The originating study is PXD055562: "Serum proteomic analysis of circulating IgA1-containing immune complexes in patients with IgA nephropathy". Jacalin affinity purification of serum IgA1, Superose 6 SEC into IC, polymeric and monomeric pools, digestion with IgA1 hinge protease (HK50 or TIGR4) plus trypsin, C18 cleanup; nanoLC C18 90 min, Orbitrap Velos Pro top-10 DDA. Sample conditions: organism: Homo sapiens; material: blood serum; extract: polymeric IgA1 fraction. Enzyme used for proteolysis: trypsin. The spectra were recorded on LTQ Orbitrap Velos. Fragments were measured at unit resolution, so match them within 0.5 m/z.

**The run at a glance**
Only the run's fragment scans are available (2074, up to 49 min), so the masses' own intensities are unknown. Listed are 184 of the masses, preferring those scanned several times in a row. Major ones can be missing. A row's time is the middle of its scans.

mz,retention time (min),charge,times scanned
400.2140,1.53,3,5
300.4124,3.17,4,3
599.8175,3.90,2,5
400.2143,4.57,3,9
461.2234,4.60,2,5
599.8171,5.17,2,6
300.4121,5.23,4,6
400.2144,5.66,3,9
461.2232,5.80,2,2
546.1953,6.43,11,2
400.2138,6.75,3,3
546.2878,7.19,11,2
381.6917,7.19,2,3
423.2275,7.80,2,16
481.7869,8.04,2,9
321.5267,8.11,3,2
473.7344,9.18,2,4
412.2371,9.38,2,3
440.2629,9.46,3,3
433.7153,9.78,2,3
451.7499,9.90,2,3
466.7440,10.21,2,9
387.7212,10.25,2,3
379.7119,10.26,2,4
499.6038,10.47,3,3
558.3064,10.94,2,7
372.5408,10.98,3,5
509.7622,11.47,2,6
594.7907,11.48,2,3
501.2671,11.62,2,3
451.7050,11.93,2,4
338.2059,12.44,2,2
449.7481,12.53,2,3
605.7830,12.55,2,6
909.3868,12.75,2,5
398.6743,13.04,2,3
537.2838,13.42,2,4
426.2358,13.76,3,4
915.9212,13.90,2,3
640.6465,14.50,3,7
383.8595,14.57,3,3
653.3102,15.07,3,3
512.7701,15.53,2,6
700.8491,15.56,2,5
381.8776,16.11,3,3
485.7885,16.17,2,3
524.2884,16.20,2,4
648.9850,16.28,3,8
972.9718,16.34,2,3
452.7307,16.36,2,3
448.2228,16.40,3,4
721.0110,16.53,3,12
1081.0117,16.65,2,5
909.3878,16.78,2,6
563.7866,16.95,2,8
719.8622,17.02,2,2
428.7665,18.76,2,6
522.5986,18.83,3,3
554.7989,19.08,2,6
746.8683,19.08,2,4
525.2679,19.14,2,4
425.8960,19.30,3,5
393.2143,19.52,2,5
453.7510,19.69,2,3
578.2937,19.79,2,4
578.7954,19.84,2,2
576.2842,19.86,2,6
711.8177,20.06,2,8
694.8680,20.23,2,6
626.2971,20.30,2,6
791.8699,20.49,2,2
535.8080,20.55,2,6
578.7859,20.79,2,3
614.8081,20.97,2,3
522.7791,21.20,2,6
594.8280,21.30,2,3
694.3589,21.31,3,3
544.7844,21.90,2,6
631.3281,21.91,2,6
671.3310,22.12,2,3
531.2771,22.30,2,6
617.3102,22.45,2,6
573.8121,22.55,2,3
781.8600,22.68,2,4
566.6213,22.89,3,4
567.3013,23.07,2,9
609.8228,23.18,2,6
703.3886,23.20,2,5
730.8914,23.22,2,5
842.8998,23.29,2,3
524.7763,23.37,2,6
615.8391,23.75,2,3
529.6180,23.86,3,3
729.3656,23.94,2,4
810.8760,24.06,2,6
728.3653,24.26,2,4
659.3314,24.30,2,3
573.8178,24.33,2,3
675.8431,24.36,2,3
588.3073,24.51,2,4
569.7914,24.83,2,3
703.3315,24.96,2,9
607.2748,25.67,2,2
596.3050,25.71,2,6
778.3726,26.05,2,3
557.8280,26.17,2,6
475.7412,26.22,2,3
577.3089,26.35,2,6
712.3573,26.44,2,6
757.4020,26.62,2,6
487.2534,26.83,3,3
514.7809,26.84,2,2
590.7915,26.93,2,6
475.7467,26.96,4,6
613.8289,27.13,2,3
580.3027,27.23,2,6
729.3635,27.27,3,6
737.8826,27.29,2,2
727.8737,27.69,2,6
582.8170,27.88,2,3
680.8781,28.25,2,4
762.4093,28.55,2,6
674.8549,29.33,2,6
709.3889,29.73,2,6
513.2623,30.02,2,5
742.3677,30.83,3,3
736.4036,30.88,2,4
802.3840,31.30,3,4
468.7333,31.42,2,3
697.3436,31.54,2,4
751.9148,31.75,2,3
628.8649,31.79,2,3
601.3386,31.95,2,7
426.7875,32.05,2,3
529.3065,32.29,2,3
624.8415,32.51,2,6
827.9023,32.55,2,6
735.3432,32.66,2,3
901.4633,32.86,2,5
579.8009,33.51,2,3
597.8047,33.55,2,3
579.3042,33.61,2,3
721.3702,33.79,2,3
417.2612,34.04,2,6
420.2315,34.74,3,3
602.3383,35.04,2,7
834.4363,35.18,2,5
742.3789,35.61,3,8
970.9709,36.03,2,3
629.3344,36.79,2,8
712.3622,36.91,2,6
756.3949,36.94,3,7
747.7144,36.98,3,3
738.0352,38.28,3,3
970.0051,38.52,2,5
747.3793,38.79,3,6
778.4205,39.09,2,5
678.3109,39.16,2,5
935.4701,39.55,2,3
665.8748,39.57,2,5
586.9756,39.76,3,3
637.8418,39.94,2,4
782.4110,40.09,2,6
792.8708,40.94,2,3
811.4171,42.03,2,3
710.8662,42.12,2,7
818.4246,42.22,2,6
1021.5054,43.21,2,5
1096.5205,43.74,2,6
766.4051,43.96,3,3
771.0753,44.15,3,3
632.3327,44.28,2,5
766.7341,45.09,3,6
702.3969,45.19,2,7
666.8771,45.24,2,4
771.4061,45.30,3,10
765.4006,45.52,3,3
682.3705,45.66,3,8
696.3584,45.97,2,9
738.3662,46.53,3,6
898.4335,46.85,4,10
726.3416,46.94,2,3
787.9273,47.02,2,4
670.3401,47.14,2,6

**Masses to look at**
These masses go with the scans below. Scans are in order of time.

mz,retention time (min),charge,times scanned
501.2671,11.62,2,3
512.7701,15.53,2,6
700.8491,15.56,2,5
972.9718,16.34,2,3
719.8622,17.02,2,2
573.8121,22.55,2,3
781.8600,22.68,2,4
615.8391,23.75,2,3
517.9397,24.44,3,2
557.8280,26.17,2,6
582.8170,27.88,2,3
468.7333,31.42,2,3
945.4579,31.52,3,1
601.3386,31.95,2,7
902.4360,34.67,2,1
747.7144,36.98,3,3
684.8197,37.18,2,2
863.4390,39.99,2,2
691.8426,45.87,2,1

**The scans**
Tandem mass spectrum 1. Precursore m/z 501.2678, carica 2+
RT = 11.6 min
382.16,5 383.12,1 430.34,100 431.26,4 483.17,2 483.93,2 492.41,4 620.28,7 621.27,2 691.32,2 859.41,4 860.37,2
Interpretation: AAPAAGSTLDK
Confidence: 0.85
Peak assignments: {"b5": 382.16, "b5 isotope": 383.12, "y9++": 430.34, "precursor-H2O++": 492.41, "y6": 620.28, "y6 isotope": 621.27, "y9": 859.41, "y9 isotope": 860.37}

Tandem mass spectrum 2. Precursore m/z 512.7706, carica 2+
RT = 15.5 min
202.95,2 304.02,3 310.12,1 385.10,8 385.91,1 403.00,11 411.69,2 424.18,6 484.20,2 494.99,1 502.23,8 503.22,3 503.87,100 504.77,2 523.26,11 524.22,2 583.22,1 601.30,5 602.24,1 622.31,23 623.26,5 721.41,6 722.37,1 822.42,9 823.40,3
Interpretation: SDTVVVNYK
Confidence: 0.99
Peak assignments: {"b2": 202.95, "b3": 304.02, "y2": 310.12, "b4-H2O": 385.10, "b4-H2O isotope": 385.91, "b4 or y7-H2O++": 403.00, "y7++": 411.69, "y3": 424.18, "b5-H2O": 484.20, "b5": 502.23, "b5 isotope": 503.22, "precursor-H2O++": 503.87, "y4": 523.26, "y4 isotope": 524.22, "b6-H2O": 583.22, "b6": 601.30, "b6 isotope": 602.24, "y5": 622.31, "y5 isotope": 623.26, "y6": 721.41, "y6 isotope": 722.37, "y7": 822.42, "y7 isotope": 823.40}

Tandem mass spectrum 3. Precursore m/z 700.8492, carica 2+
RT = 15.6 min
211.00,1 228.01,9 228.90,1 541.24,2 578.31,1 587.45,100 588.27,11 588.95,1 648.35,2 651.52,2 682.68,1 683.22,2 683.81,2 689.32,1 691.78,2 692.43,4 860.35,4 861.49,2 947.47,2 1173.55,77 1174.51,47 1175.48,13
Interpretation: VQPESPDTVVSDK
Confidence: 0.90
Peak assignments: {"b2": 228.01, "b5": 541.24, "y11++": 587.45, "y12++": 651.52, "y8": 860.35, "y8 isotope": 861.49, "y11": 1173.55, "y11 isotope": 1174.51}

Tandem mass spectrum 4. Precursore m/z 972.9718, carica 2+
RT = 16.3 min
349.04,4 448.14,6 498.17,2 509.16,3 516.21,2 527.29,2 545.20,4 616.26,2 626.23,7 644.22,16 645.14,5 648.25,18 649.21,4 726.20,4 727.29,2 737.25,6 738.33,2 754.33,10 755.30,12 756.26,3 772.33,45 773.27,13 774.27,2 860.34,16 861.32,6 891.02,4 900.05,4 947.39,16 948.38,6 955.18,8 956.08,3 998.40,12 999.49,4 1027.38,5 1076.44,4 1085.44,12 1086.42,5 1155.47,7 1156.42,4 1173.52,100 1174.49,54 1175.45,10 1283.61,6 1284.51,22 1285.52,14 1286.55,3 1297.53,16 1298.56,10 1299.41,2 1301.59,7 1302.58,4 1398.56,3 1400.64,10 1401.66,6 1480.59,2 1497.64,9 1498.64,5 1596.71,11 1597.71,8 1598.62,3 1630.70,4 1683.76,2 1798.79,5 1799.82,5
Compared with scan 3, the neutral mass is about 544.25 Da heavier. Recurring here: scan 3's y8 and y11. Moved by the same mass: that scan's b2 to 772.33 (b7 here), b5 to 1085.44 (b10 here).
Interpretation: KGETEVQPESPDTVVSDK
Confidence: 0.99
Peak assignments: {"y3": 349.04, "y4": 448.14, "b5-H2O": 527.29, "b5": 545.20, "a6": 616.26, "b6-H2O": 626.23, "b6": 644.22, "b6 isotope": 645.14, "y6": 648.25, "y6 isotope": 649.21, "b7-H2O": 754.33, "b7-NH3": 755.30, "b7-NH3 isotope": 756.26, "b7": 772.33, "b7 isotope": 773.27, "y8": 860.34, "y8 isotope": 861.32, "y9": 947.39, "y9 isotope": 948.38, "b9": 998.40, "b9 isotope": 999.49, "y10": 1076.44, "b10": 1085.44, "b10 isotope": 1086.42, "y11-H2O": 1155.47, "y11": 1173.52, "y11 isotope": 1174.49, "y12-H2O": 1283.61, "y12-NH3": 1284.51, "y12-NH3 isotope": 1285.52, "b12": 1297.53, "b12 isotope": 1298.56, "y12": 1301.59, "y12 isotope": 1302.58, "b13": 1398.56, "y13": 1400.64, "y13 isotope": 1401.66, "b14-NH3": 1480.59, "b14": 1497.64, "b14 isotope": 1498.64, "b15": 1596.71, "b15 isotope": 1597.71, "y15": 1630.70, "b16": 1683.76}

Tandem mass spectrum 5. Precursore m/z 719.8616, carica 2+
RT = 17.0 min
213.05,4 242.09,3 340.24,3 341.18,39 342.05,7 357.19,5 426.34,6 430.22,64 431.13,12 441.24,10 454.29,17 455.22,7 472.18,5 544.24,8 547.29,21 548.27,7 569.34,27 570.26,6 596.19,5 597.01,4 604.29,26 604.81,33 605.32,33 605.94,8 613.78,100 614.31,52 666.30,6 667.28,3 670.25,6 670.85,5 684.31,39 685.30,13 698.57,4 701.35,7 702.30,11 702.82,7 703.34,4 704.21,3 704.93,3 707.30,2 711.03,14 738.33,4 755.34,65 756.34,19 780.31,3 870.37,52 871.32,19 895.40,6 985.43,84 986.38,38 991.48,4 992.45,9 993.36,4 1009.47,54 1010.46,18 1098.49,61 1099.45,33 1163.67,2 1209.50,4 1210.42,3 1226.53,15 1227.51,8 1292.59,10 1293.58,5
Interpretation: VIQIDDPNNPGEK
Confidence: 0.99
Peak assignments: {"b2": 213.05, "b3": 341.18, "a4": 426.34, "y4": 430.22, "y4 isotope": 431.13, "b4": 454.29, "b4 isotope": 455.22, "y5": 544.24, "b5": 569.34, "b5 isotope": 570.26, "y11++": 613.78, "b6-H2O": 666.30, "y12++": 670.25, "b6": 684.31, "b6 isotope": 685.30, "precursor-H2O++": 711.03, "y7-NH3": 738.33, "y7": 755.34, "y7 isotope": 756.34, "y8": 870.37, "y8 isotope": 871.32, "b8": 895.40, "y9": 985.43, "y9 isotope": 986.38, "b9-H2O": 991.48, "b9-NH3": 992.45, "b9-NH3 isotope": 993.36, "b9": 1009.47, "b9 isotope": 1010.46, "y10": 1098.49, "y10 isotope": 1099.45, "b11": 1163.67, "y11-NH3": 1209.50, "y11-NH3 isotope": 1210.42, "y11": 1226.53, "y11 isotope": 1227.51, "b12": 1292.59, "b12 isotope": 1293.58}

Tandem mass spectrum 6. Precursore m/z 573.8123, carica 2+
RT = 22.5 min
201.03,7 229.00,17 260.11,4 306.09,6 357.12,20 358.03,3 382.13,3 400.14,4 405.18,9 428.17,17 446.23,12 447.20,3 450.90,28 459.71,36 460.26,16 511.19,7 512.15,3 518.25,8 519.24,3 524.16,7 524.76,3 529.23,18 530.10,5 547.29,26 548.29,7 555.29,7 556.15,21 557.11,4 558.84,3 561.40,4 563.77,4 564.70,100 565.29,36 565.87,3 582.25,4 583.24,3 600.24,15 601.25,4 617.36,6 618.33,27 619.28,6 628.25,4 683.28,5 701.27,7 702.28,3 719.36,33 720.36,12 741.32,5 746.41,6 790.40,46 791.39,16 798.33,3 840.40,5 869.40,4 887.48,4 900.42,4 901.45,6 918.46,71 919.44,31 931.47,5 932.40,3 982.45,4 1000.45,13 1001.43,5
Interpretation: VEQATATWLK
Confidence: 0.99
Peak assignments: {"a2": 201.03, "b2": 229.00, "y2": 260.11, "b3": 357.12, "b3 isotope": 358.03, "a4": 400.14, "b4": 428.17, "y3": 446.23, "y3 isotope": 447.20, "y8-H2O++": 450.90, "y8++": 459.71, "b5-H2O": 511.19, "b5": 529.23, "b5 isotope": 530.10, "y4": 547.29, "y4 isotope": 548.29, "precursor-H2O++": 564.70, "b6-H2O": 582.25, "b6": 600.24, "y5": 618.33, "y5 isotope": 619.28, "b7-H2O": 683.28, "b7": 701.27, "y6": 719.36, "y6 isotope": 720.36, "y7": 790.40, "y7 isotope": 791.39, "b8-H2O": 869.40, "b8": 887.48, "y8-H2O": 900.42, "y8-NH3": 901.45, "y8": 918.46, "y8 isotope": 919.44, "b9-H2O": 982.45, "b9": 1000.45, "b9 isotope": 1001.43}

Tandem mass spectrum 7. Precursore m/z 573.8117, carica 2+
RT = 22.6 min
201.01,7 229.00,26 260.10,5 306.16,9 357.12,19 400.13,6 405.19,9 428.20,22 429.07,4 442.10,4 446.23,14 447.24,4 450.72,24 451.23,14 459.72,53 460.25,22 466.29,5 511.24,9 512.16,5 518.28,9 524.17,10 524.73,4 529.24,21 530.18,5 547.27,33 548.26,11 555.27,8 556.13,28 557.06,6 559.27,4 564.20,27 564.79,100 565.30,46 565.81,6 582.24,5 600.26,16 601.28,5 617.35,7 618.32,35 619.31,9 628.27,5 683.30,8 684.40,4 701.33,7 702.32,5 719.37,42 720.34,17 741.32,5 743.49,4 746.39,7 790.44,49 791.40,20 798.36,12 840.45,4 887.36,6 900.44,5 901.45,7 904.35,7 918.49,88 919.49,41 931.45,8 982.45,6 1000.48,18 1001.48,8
The same precursor as scan 6 and at about the same time. Recurring here: that scan's y2, y3, y4, y5, y6, y7, y8 and y8++.
Interpretation: VEQATATWLK
Confidence: 0.99
Peak assignments: {"a2": 201.01, "b2": 229.00, "y2": 260.10, "b3": 357.12, "a4": 400.13, "b4": 428.20, "b4 isotope": 429.07, "y3": 446.23, "y3 isotope": 447.24, "y8-H2O++": 450.72, "y8++": 459.72, "b5-H2O": 511.24, "y9++": 524.17, "b5": 529.24, "y4": 547.27, "y4 isotope": 548.26, "precursor-H2O++": 564.79, "b6-H2O": 582.24, "b6": 600.26, "y5": 618.32, "y5 isotope": 619.31, "b7-H2O": 683.30, "y6": 719.37, "y6 isotope": 720.34, "y7": 790.44, "y7 isotope": 791.40, "b8": 887.36, "y8-H2O": 900.44, "y8-NH3": 901.45, "y8": 918.49, "y8 isotope": 919.49, "b9-H2O": 982.45, "b9": 1000.48, "b9 isotope": 1001.48}

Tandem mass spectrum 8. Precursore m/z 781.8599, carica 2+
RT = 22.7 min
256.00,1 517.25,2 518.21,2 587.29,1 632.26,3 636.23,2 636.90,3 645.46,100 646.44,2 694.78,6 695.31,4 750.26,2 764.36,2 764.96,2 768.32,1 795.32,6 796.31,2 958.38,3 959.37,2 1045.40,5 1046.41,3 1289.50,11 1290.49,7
Interpretation: SSVPFSYYDNQQK
Confidence: 0.99
Peak assignments: {"y4": 517.25, "b6-H2O": 587.29, "y5": 632.26, "y10-H2O++": 636.23, "y10++": 645.46, "y11++": 694.78, "b7-H2O": 750.26, "b7": 768.32, "y6": 795.32, "y6 isotope": 796.31, "y7": 958.38, "y7 isotope": 959.37, "y8": 1045.40, "b9": 1046.41, "y10": 1289.50, "y10 isotope": 1290.49}

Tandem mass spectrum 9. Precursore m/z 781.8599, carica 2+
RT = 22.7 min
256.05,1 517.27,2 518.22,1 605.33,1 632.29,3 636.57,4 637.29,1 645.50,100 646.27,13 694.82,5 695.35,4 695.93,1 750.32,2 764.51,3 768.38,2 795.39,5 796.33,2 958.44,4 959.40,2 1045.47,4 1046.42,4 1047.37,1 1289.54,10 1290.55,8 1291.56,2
The same precursor as scan 8 and at about the same time. Recurring here: scan 8's y4, y5, y6, y7, y8, y10, y10++ and y11++.
Interpretation: SSVPFSYYDNQQK
Confidence: 0.99
Peak assignments: {"b3-H2O": 256.05, "y4": 517.27, "b6": 605.33, "y5": 632.29, "y10++": 645.50, "y11++": 694.82, "b7-H2O": 750.32, "b7": 768.38, "y6": 795.39, "y6 isotope": 796.33, "y7": 958.44, "y7 isotope": 959.40, "y8": 1045.47, "b9": 1046.42, "b9 isotope": 1047.37, "y10": 1289.54, "y10 isotope": 1290.55}

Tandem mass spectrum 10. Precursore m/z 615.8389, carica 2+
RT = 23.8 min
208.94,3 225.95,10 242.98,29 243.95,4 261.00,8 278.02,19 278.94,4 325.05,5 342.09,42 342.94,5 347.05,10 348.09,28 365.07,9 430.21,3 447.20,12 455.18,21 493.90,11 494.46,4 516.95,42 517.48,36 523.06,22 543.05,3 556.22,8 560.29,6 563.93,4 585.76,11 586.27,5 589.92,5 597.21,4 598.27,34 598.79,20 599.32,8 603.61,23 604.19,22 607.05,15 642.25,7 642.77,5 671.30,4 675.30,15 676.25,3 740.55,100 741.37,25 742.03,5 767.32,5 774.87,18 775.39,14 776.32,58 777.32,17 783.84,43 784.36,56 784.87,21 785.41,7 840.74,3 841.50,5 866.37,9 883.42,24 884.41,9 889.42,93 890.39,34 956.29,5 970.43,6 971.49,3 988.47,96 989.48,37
Interpretation: NQVITDIVSNK
Confidence: 0.99
Peak assignments: {"b2-NH3": 225.95, "b2": 242.98, "y2": 261.00, "b3-NH3": 325.05, "b3": 342.09, "y3": 348.09, "y4-NH3": 430.21, "y4": 447.20, "b4": 455.18, "b5": 556.22, "y5": 560.29, "precursor-H2O++": 607.05, "b6": 671.30, "y6": 675.30, "y6 isotope": 676.25, "b7-NH3": 767.32, "y7": 776.32, "y7 isotope": 777.32, "b7": 784.36, "b8-NH3": 866.37, "b8": 883.42, "b8 isotope": 884.41, "y8": 889.42, "y8 isotope": 890.39, "b9": 970.43, "y9": 988.47, "y9 isotope": 989.48}

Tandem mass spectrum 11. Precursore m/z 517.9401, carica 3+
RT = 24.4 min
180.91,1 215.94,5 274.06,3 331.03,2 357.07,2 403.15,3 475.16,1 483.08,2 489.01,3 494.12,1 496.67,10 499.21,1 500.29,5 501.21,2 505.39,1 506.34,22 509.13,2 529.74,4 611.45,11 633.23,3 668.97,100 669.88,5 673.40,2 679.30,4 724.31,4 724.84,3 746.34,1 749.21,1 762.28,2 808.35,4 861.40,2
Interpretation: SQDYSNAIVEAVKK
Confidence: 0.85
Peak assignments: {"b2": 215.94, "y13+++": 489.01, "y10++": 529.74, "y11++": 611.45, "y12++": 668.97}

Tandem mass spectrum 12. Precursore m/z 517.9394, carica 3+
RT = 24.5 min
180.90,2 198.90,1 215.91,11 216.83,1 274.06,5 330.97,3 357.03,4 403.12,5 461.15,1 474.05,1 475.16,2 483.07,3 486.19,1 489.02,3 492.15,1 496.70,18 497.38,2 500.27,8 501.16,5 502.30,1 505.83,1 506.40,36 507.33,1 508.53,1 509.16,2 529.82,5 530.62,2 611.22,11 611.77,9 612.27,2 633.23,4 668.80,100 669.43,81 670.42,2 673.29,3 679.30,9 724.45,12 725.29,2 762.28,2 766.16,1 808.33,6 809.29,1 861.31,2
The same precursor as scan 11 and at about the same time. The peaks in common include scan 11's b2, y10++, y11++, y12++ and y13+++.
Interpretation: SQDYSNAIVEAVKK
Confidence: 0.90
Peak assignments: {"b2": 215.91, "b3": 330.97, "y13+++": 489.02, "y10++": 529.82, "y11++": 611.22, "y12++": 668.80, "y6": 673.29, "b8-H2O": 861.31}

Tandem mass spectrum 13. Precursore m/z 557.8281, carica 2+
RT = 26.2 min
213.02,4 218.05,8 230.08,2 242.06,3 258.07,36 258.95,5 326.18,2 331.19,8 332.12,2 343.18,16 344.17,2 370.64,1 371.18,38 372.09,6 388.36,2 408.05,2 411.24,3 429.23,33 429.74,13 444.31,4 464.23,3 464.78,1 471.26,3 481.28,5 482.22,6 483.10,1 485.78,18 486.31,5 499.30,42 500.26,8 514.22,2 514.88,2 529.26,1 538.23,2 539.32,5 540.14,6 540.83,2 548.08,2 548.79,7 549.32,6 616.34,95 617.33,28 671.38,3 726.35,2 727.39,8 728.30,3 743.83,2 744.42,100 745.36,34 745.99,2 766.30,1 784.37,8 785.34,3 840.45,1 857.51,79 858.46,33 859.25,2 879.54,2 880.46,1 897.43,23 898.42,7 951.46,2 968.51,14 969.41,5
Interpretation: SGIIQGDLIAK
Confidence: 0.99
Peak assignments: {"y2": 218.05, "a3": 230.08, "b3": 258.07, "y3": 331.19, "a4": 343.18, "b4": 371.18, "b4 isotope": 372.09, "y8++": 429.23, "y4": 444.31, "a5": 471.26, "b5-H2O": 481.28, "b5-NH3": 482.22, "b5-NH3 isotope": 483.10, "y9++": 485.78, "b5": 499.30, "b5 isotope": 500.26, "y10++": 514.22, "b6-NH3": 539.32, "precursor-H2O++": 548.79, "y6": 616.34, "y6 isotope": 617.33, "b7": 671.38, "y7-H2O": 726.35, "y7-NH3": 727.39, "y7-NH3 isotope": 728.30, "y7": 744.42, "y7 isotope": 745.36, "b8": 784.37, "b8 isotope": 785.34, "y8": 857.51, "y8 isotope": 858.46, "b9-H2O": 879.54, "b9": 897.43, "b9 isotope": 898.42, "b10": 968.51, "b10 isotope": 969.41}

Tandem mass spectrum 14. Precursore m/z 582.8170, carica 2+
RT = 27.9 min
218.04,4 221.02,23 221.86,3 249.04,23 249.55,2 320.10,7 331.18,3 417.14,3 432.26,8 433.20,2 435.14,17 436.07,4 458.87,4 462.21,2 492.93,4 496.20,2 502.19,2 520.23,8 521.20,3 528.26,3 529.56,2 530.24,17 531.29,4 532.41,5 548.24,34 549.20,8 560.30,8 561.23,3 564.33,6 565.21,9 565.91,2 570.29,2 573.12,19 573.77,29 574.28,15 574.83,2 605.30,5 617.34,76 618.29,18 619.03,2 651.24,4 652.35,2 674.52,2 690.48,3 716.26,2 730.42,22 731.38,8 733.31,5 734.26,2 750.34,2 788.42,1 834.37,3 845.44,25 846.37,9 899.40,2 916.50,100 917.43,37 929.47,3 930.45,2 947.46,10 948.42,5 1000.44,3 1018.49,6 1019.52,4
Interpretation: TFADIGQTLAK
Confidence: 0.99
Peak assignments: {"y2": 218.04, "a2": 221.02, "b2": 249.04, "b3": 320.10, "y3": 331.18, "b4-H2O": 417.14, "y4": 432.26, "y4 isotope": 433.20, "b4": 435.14, "b4 isotope": 436.07, "y9++": 458.87, "a5": 520.23, "b5-H2O": 530.24, "b5-H2O isotope": 531.29, "y10++": 532.41, "b5": 548.24, "b5 isotope": 549.20, "y5": 560.30, "y5 isotope": 561.23, "precursor-H2O++": 573.77, "b6": 605.30, "y6": 617.34, "y6 isotope": 618.29, "b7-NH3": 716.26, "y7": 730.42, "y7 isotope": 731.38, "b7": 733.31, "b7 isotope": 734.26, "b8": 834.37, "y8": 845.44, "y8 isotope": 846.37, "y9": 916.50, "y9 isotope": 917.43, "b9-H2O": 929.47, "b9": 947.46, "b9 isotope": 948.42, "b10-H2O": 1000.44, "b10": 1018.49, "b10 isotope": 1019.52}

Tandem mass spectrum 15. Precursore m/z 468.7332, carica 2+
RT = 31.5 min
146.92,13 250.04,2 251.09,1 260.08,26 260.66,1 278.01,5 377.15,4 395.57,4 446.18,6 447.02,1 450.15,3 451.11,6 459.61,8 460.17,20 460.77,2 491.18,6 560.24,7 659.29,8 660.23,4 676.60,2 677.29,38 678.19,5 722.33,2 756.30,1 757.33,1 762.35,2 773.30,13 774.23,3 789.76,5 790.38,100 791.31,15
Interpretation: M[+15.9949]LDDWLK
Confidence: 0.60
Peak assignments: {"y1": 146.92, "y2": 260.08, "y3": 446.18, "y3 isotope": 447.02, "b4": 491.18, "b5": 677.29, "b5 isotope": 678.19, "b6-NH3": 773.30, "b6-NH3 isotope": 774.23, "b6": 790.38, "b6 isotope": 791.31}

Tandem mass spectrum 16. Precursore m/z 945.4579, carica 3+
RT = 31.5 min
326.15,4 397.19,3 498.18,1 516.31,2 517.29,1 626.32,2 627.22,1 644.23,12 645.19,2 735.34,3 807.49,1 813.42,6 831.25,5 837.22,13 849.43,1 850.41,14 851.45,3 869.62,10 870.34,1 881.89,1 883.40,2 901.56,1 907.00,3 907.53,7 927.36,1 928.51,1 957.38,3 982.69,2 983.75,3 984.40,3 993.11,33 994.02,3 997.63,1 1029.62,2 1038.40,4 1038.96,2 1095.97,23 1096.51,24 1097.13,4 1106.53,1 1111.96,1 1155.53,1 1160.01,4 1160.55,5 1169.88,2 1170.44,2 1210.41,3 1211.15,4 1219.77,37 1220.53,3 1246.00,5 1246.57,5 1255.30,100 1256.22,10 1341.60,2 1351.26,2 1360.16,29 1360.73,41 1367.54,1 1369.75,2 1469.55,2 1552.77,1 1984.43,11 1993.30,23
Interpretation: GETEVQPESPDTVVSDKGEPEQVAPLP
Confidence: 0.90
Peak assignments: {"y3": 326.15, "y4": 397.19, "b6-H2O": 626.32, "b6": 644.23, "b6 isotope": 645.19, "y8": 850.41, "y8 isotope": 851.45, "b8": 870.34, "b9": 957.38, "b19++": 993.11, "y20-H2O++": 1038.40, "y21++": 1096.51, "y22++": 1160.55, "b22++": 1170.44, "b23++": 1219.77, "b24-H2O++": 1246.00, "b24++": 1255.30, "b26-H2O++": 1351.26, "b26++": 1360.16}

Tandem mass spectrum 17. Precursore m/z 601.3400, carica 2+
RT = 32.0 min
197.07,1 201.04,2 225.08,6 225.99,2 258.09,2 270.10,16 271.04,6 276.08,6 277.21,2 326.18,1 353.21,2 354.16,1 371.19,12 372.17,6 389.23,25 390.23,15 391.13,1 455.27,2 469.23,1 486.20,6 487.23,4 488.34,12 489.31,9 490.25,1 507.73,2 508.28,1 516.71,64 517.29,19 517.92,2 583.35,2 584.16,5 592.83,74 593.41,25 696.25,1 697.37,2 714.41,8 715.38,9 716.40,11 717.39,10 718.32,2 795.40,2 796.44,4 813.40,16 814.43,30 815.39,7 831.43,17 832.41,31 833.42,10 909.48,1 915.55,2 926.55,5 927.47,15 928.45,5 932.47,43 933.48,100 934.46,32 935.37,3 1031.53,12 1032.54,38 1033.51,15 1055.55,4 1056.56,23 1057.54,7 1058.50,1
Interpretation: GLVTDDLVLEK
Confidence: 0.99
Peak assignments: {"y2-H2O": 258.09, "b3": 270.10, "y2": 276.08, "b4-H2O": 353.21, "b4": 371.19, "y3": 389.23, "b5": 486.20, "y4": 488.34, "y9++": 516.71, "b7": 714.41, "y6": 716.40, "b8-H2O": 795.40, "b8": 813.40, "y7-NH3": 814.43, "y7-NH3 isotope": 815.39, "y7": 831.43, "b9": 926.55, "y8": 932.47, "y9": 1031.53, "b10": 1055.55}

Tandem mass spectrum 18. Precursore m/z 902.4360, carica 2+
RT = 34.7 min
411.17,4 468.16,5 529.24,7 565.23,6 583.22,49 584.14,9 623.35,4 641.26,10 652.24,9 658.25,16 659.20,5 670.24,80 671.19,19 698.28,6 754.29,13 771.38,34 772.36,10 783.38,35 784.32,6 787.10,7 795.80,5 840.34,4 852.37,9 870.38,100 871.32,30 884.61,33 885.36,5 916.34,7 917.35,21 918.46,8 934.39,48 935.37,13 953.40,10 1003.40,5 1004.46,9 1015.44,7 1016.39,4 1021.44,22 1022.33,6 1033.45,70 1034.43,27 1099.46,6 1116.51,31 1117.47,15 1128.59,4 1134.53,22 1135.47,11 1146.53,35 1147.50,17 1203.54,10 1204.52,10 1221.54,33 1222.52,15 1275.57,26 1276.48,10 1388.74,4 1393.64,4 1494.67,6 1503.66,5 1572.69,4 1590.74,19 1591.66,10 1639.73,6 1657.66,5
Interpretation: NVSDLELYSLSN[+0.9840]GTYK
Confidence: 0.98
Peak assignments: {"y3": 411.17, "y4": 468.16, "b5": 529.24, "y5-H2O": 565.23, "y5": 583.22, "y5 isotope": 584.14, "b6-NH3": 641.26, "y6-H2O": 652.24, "b6": 658.25, "b6 isotope": 659.20, "y6": 670.24, "y6 isotope": 671.19, "b7-NH3": 754.29, "b7": 771.38, "b7 isotope": 772.36, "y7": 783.38, "y7 isotope": 784.32, "y14++": 795.80, "y8-H2O": 852.37, "y8": 870.38, "y8 isotope": 871.32, "b8-H2O": 916.34, "b8-NH3": 917.35, "b8-NH3 isotope": 918.46, "b8": 934.39, "b8 isotope": 935.37, "b9-H2O": 1003.40, "b9-NH3": 1004.46, "y9-H2O": 1015.44, "b9": 1021.44, "b9 isotope": 1022.33, "y9": 1033.45, "y9 isotope": 1034.43, "b10-H2O": 1116.51, "y10-H2O": 1128.59, "b10": 1134.53, "b10 isotope": 1135.47, "y10": 1146.53, "y10 isotope": 1147.50, "b11-H2O": 1203.54, "b11-NH3": 1204.52, "b11": 1221.54, "b11 isotope": 1222.52, "y11": 1275.57, "y11 isotope": 1276.48, "y12": 1388.74, "b13": 1393.64, "b14": 1494.67, "y13": 1503.66, "y14-H2O": 1572.69, "y14": 1590.74, "y14 isotope": 1591.66, "b15-H2O": 1639.73, "b15": 1657.66}

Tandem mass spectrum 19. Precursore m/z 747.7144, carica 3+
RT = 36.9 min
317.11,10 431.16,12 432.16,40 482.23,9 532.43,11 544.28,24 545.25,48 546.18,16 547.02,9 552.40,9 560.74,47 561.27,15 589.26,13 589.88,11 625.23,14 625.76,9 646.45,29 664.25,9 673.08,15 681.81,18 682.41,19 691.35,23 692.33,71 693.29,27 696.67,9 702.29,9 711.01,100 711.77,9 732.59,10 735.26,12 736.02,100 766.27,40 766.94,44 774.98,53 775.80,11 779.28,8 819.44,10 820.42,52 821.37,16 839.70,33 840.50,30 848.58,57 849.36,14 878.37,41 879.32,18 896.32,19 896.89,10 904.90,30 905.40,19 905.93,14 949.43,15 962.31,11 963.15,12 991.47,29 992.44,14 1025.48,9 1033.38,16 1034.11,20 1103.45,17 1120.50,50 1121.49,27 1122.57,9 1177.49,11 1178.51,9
Interpretation: none found

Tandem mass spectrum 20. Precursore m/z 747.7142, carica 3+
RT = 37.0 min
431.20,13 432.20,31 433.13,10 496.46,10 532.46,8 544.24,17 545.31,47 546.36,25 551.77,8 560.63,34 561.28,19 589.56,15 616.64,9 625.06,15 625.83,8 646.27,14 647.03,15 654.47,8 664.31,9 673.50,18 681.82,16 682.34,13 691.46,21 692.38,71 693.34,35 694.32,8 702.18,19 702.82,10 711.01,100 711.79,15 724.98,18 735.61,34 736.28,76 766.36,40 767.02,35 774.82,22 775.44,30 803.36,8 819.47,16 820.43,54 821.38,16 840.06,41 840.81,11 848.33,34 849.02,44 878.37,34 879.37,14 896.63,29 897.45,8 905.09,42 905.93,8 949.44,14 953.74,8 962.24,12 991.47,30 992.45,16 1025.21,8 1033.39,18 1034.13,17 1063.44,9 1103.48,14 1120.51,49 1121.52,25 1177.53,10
Interpretation: unknown

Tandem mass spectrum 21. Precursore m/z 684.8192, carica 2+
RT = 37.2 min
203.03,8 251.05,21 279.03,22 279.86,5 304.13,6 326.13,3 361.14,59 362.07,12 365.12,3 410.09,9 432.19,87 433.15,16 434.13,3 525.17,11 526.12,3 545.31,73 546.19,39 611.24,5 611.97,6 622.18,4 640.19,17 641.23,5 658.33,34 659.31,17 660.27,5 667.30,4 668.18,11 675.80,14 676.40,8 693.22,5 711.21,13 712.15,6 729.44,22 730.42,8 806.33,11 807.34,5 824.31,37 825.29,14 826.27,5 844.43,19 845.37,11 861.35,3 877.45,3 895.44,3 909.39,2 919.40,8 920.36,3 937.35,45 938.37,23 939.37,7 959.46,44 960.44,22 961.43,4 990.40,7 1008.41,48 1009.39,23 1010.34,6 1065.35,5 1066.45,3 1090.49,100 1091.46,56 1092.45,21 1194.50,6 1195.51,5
Interpretation: FMMDDALLAGER
Confidence: 0.99
Peak assignments: {"a2": 251.05, "b2": 279.03, "y2": 304.13, "y3": 361.14, "y3 isotope": 362.07, "y7++": 365.12, "b3": 410.09, "y4": 432.19, "y4 isotope": 433.15, "b4": 525.17, "b4 isotope": 526.12, "y5": 545.31, "y11++": 611.24, "b5-H2O": 622.18, "b5": 640.19, "b5 isotope": 641.23, "y6": 658.33, "y6 isotope": 659.31, "precursor-H2O++": 675.80, "b6-H2O": 693.22, "b6": 711.21, "b6 isotope": 712.15, "y7": 729.44, "y7 isotope": 730.42, "b7-H2O": 806.33, "b7-H2O isotope": 807.34, "b7": 824.31, "b7 isotope": 825.29, "y8": 844.43, "y8 isotope": 845.37, "a8": 909.39, "b8-H2O": 919.40, "b8-H2O isotope": 920.36, "b8": 937.35, "b8 isotope": 938.37, "y9": 959.46, "y9 isotope": 960.44, "b9-H2O": 990.40, "b9": 1008.41, "b9 isotope": 1009.39, "b10": 1065.35, "b10 isotope": 1066.45, "y10": 1090.49, "y10 isotope": 1091.46, "b11": 1194.50, "b11 isotope": 1195.51}

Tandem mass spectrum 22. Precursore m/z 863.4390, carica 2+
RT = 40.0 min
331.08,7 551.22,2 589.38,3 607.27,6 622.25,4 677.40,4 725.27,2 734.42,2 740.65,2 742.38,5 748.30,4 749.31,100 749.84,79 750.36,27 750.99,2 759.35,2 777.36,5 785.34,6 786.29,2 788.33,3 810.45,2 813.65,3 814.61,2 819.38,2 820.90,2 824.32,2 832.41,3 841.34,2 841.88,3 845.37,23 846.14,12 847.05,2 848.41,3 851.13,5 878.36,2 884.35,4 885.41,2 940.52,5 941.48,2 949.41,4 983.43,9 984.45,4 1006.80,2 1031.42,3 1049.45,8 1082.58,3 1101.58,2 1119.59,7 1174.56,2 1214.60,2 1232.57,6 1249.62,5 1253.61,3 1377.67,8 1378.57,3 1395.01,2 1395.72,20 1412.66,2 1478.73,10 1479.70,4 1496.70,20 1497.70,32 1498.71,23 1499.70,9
Interpretation: LAEYSLGNTGLLYTPN
Confidence: 0.99
Peak assignments: {"y3": 331.08, "y5": 607.27, "b6": 677.40, "b7": 734.42, "y7-H2O": 759.35, "y7": 777.36, "b8": 848.41, "y8": 878.36, "b9": 949.41, "y10-H2O": 1031.42, "y10": 1049.45, "b11-H2O": 1101.58, "b11": 1119.59, "b12-H2O": 1214.60, "y12": 1249.62, "b13-H2O": 1377.67, "b13": 1395.72, "b14-H2O": 1478.73, "b14": 1496.70}

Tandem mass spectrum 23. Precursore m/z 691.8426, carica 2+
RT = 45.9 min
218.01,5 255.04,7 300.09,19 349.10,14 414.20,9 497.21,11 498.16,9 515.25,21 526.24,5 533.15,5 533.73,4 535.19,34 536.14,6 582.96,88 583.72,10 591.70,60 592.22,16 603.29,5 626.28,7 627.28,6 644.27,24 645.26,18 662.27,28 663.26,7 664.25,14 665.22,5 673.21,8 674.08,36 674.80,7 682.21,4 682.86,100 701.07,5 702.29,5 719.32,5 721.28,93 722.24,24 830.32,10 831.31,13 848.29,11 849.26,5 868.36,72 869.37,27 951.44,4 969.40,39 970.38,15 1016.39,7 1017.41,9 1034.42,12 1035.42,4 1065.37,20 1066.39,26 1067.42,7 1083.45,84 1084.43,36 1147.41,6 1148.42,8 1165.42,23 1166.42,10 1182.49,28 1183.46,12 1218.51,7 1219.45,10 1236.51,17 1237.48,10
Interpretation: SLVNTFGEWMAK
Confidence: 0.99
Peak assignments: {"y2": 218.01, "b3": 300.09, "y3": 349.10, "b4": 414.20, "b5-H2O": 497.21, "b5": 515.25, "y9-H2O++": 533.15, "y4": 535.19, "y4 isotope": 536.14, "y10-H2O++": 582.96, "y10++": 591.70, "b6-H2O": 644.27, "b6": 662.27, "b6 isotope": 663.26, "y5": 664.25, "y5 isotope": 665.22, "precursor-H2O++": 682.86, "b7": 719.32, "y6": 721.28, "y6 isotope": 722.24, "b8-H2O": 830.32, "b8-NH3": 831.31, "b8": 848.29, "b8 isotope": 849.26, "y7": 868.36, "y7 isotope": 869.37, "y8-H2O": 951.44, "y8": 969.40, "y8 isotope": 970.38, "b9-H2O": 1016.39, "b9-NH3": 1017.41, "b9": 1034.42, "b9 isotope": 1035.42, "y9-H2O": 1065.37, "y9-NH3": 1066.39, "y9-NH3 isotope": 1067.42, "y9": 1083.45, "y9 isotope": 1084.43, "b10-H2O": 1147.41, "b10-NH3": 1148.42, "b10": 1165.42, "b10 isotope": 1166.42, "y10": 1182.49, "y10 isotope": 1183.46, "b11-H2O": 1218.51, "b11-NH3": 1219.45, "b11": 1236.51, "b11 isotope": 1237.48}

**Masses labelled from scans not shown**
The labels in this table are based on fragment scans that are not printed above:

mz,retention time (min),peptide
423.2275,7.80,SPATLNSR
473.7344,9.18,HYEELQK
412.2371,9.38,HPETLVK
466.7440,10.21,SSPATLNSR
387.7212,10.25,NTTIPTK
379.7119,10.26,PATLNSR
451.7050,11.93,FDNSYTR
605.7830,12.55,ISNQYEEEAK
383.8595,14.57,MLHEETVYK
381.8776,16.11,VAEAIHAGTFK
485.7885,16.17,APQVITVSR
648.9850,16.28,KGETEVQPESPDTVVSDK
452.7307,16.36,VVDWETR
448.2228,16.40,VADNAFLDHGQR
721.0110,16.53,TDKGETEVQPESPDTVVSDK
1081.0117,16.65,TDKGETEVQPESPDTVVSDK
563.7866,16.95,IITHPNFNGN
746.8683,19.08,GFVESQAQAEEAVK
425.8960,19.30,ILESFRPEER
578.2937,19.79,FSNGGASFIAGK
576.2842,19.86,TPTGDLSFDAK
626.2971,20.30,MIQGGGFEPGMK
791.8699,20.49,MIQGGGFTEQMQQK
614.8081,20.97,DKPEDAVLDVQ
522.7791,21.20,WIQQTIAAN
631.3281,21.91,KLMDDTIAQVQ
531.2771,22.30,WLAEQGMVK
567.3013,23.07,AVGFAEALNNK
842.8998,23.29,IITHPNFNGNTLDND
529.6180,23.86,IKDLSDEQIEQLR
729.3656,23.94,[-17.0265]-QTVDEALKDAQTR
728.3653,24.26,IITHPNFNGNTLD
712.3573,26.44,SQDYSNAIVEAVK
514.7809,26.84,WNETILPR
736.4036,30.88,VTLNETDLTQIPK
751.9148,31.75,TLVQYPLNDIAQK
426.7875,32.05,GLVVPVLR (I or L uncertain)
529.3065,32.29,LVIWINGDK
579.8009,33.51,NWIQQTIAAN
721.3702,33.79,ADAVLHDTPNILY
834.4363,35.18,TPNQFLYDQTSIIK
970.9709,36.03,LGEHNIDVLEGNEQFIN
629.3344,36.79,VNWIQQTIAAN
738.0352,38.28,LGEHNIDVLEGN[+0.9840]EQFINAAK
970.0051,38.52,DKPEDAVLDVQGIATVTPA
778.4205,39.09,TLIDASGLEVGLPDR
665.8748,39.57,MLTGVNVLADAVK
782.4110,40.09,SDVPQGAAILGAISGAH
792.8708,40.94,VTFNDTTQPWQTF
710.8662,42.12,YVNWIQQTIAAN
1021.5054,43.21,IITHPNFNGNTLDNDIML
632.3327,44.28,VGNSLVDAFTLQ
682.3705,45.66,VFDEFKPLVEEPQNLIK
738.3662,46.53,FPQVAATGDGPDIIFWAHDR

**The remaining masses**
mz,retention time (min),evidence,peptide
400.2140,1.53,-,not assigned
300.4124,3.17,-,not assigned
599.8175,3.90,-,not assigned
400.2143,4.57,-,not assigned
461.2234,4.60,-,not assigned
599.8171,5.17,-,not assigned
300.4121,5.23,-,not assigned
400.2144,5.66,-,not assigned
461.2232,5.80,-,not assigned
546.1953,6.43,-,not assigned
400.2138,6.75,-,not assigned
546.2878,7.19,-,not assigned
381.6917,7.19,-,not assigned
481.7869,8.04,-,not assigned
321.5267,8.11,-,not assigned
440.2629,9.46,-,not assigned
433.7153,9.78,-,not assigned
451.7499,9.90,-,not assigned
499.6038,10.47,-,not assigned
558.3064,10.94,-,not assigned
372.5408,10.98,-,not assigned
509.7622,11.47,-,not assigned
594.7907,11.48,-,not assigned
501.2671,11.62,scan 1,AAPAAGSTLDK
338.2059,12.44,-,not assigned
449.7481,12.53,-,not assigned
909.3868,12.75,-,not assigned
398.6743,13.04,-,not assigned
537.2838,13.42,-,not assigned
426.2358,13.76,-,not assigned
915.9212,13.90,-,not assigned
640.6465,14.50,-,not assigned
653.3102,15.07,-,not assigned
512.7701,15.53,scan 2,SDTVVVNYK
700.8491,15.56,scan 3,VQPESPDTVVSDK
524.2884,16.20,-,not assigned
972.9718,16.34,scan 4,KGETEVQPESPDTVVSDK
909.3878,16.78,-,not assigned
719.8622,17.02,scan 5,VIQIDDPNNPGEK
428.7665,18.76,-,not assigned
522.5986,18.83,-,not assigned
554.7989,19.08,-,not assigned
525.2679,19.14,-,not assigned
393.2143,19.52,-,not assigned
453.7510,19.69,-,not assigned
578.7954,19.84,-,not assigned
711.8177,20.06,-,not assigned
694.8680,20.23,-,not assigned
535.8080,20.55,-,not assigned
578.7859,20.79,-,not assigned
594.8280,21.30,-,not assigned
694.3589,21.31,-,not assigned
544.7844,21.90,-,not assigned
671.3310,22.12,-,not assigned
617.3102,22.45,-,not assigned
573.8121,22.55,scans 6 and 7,VEQATATWLK
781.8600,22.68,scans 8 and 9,SSVPFSYYDNQQK
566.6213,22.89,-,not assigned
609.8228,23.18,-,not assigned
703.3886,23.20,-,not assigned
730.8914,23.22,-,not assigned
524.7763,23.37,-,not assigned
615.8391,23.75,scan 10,NQVITDIVSNK
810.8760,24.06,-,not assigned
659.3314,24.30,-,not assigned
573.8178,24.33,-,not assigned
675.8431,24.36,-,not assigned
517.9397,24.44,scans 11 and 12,SQDYSNAIVEAVKK
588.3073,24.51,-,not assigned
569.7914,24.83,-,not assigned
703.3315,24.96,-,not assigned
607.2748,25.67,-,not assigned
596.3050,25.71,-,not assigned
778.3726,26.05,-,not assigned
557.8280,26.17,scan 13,SGIIQGDLIAK
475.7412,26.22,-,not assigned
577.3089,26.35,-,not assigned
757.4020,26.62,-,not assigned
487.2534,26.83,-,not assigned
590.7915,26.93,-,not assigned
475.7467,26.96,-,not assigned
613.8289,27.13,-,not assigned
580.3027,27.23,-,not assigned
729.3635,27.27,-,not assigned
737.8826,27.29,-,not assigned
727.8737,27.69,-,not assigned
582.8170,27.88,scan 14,TFADIGQTLAK
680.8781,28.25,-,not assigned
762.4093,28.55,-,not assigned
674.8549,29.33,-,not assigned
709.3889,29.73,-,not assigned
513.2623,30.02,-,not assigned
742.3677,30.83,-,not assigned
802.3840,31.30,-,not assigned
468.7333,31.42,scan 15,M[+15.9949]LDDWLK (uncertain)
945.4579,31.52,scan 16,GETEVQPESPDTVVSDKGEPEQVAPLP
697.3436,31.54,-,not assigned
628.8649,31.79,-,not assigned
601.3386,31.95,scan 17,GLVTDDLVLEK
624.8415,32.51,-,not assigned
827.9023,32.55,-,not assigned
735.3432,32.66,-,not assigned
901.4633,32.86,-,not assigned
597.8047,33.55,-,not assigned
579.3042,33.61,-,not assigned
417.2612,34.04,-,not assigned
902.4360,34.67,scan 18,NVSDLELYSLSN[+0.9840]GTYK
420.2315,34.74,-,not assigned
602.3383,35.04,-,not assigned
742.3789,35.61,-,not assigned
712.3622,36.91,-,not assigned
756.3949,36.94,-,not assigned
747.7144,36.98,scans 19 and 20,not assigned
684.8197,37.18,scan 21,FMMDDALLAGER
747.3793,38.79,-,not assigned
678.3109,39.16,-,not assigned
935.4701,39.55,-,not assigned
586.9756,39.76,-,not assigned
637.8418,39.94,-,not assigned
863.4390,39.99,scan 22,LAEYSLGNTGLLYTPN
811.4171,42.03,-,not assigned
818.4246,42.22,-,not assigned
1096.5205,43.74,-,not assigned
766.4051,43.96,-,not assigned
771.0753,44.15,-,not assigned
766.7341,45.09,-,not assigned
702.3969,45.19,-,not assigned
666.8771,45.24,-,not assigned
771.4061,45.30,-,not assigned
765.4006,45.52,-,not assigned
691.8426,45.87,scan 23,SLVNTFGEWMAK
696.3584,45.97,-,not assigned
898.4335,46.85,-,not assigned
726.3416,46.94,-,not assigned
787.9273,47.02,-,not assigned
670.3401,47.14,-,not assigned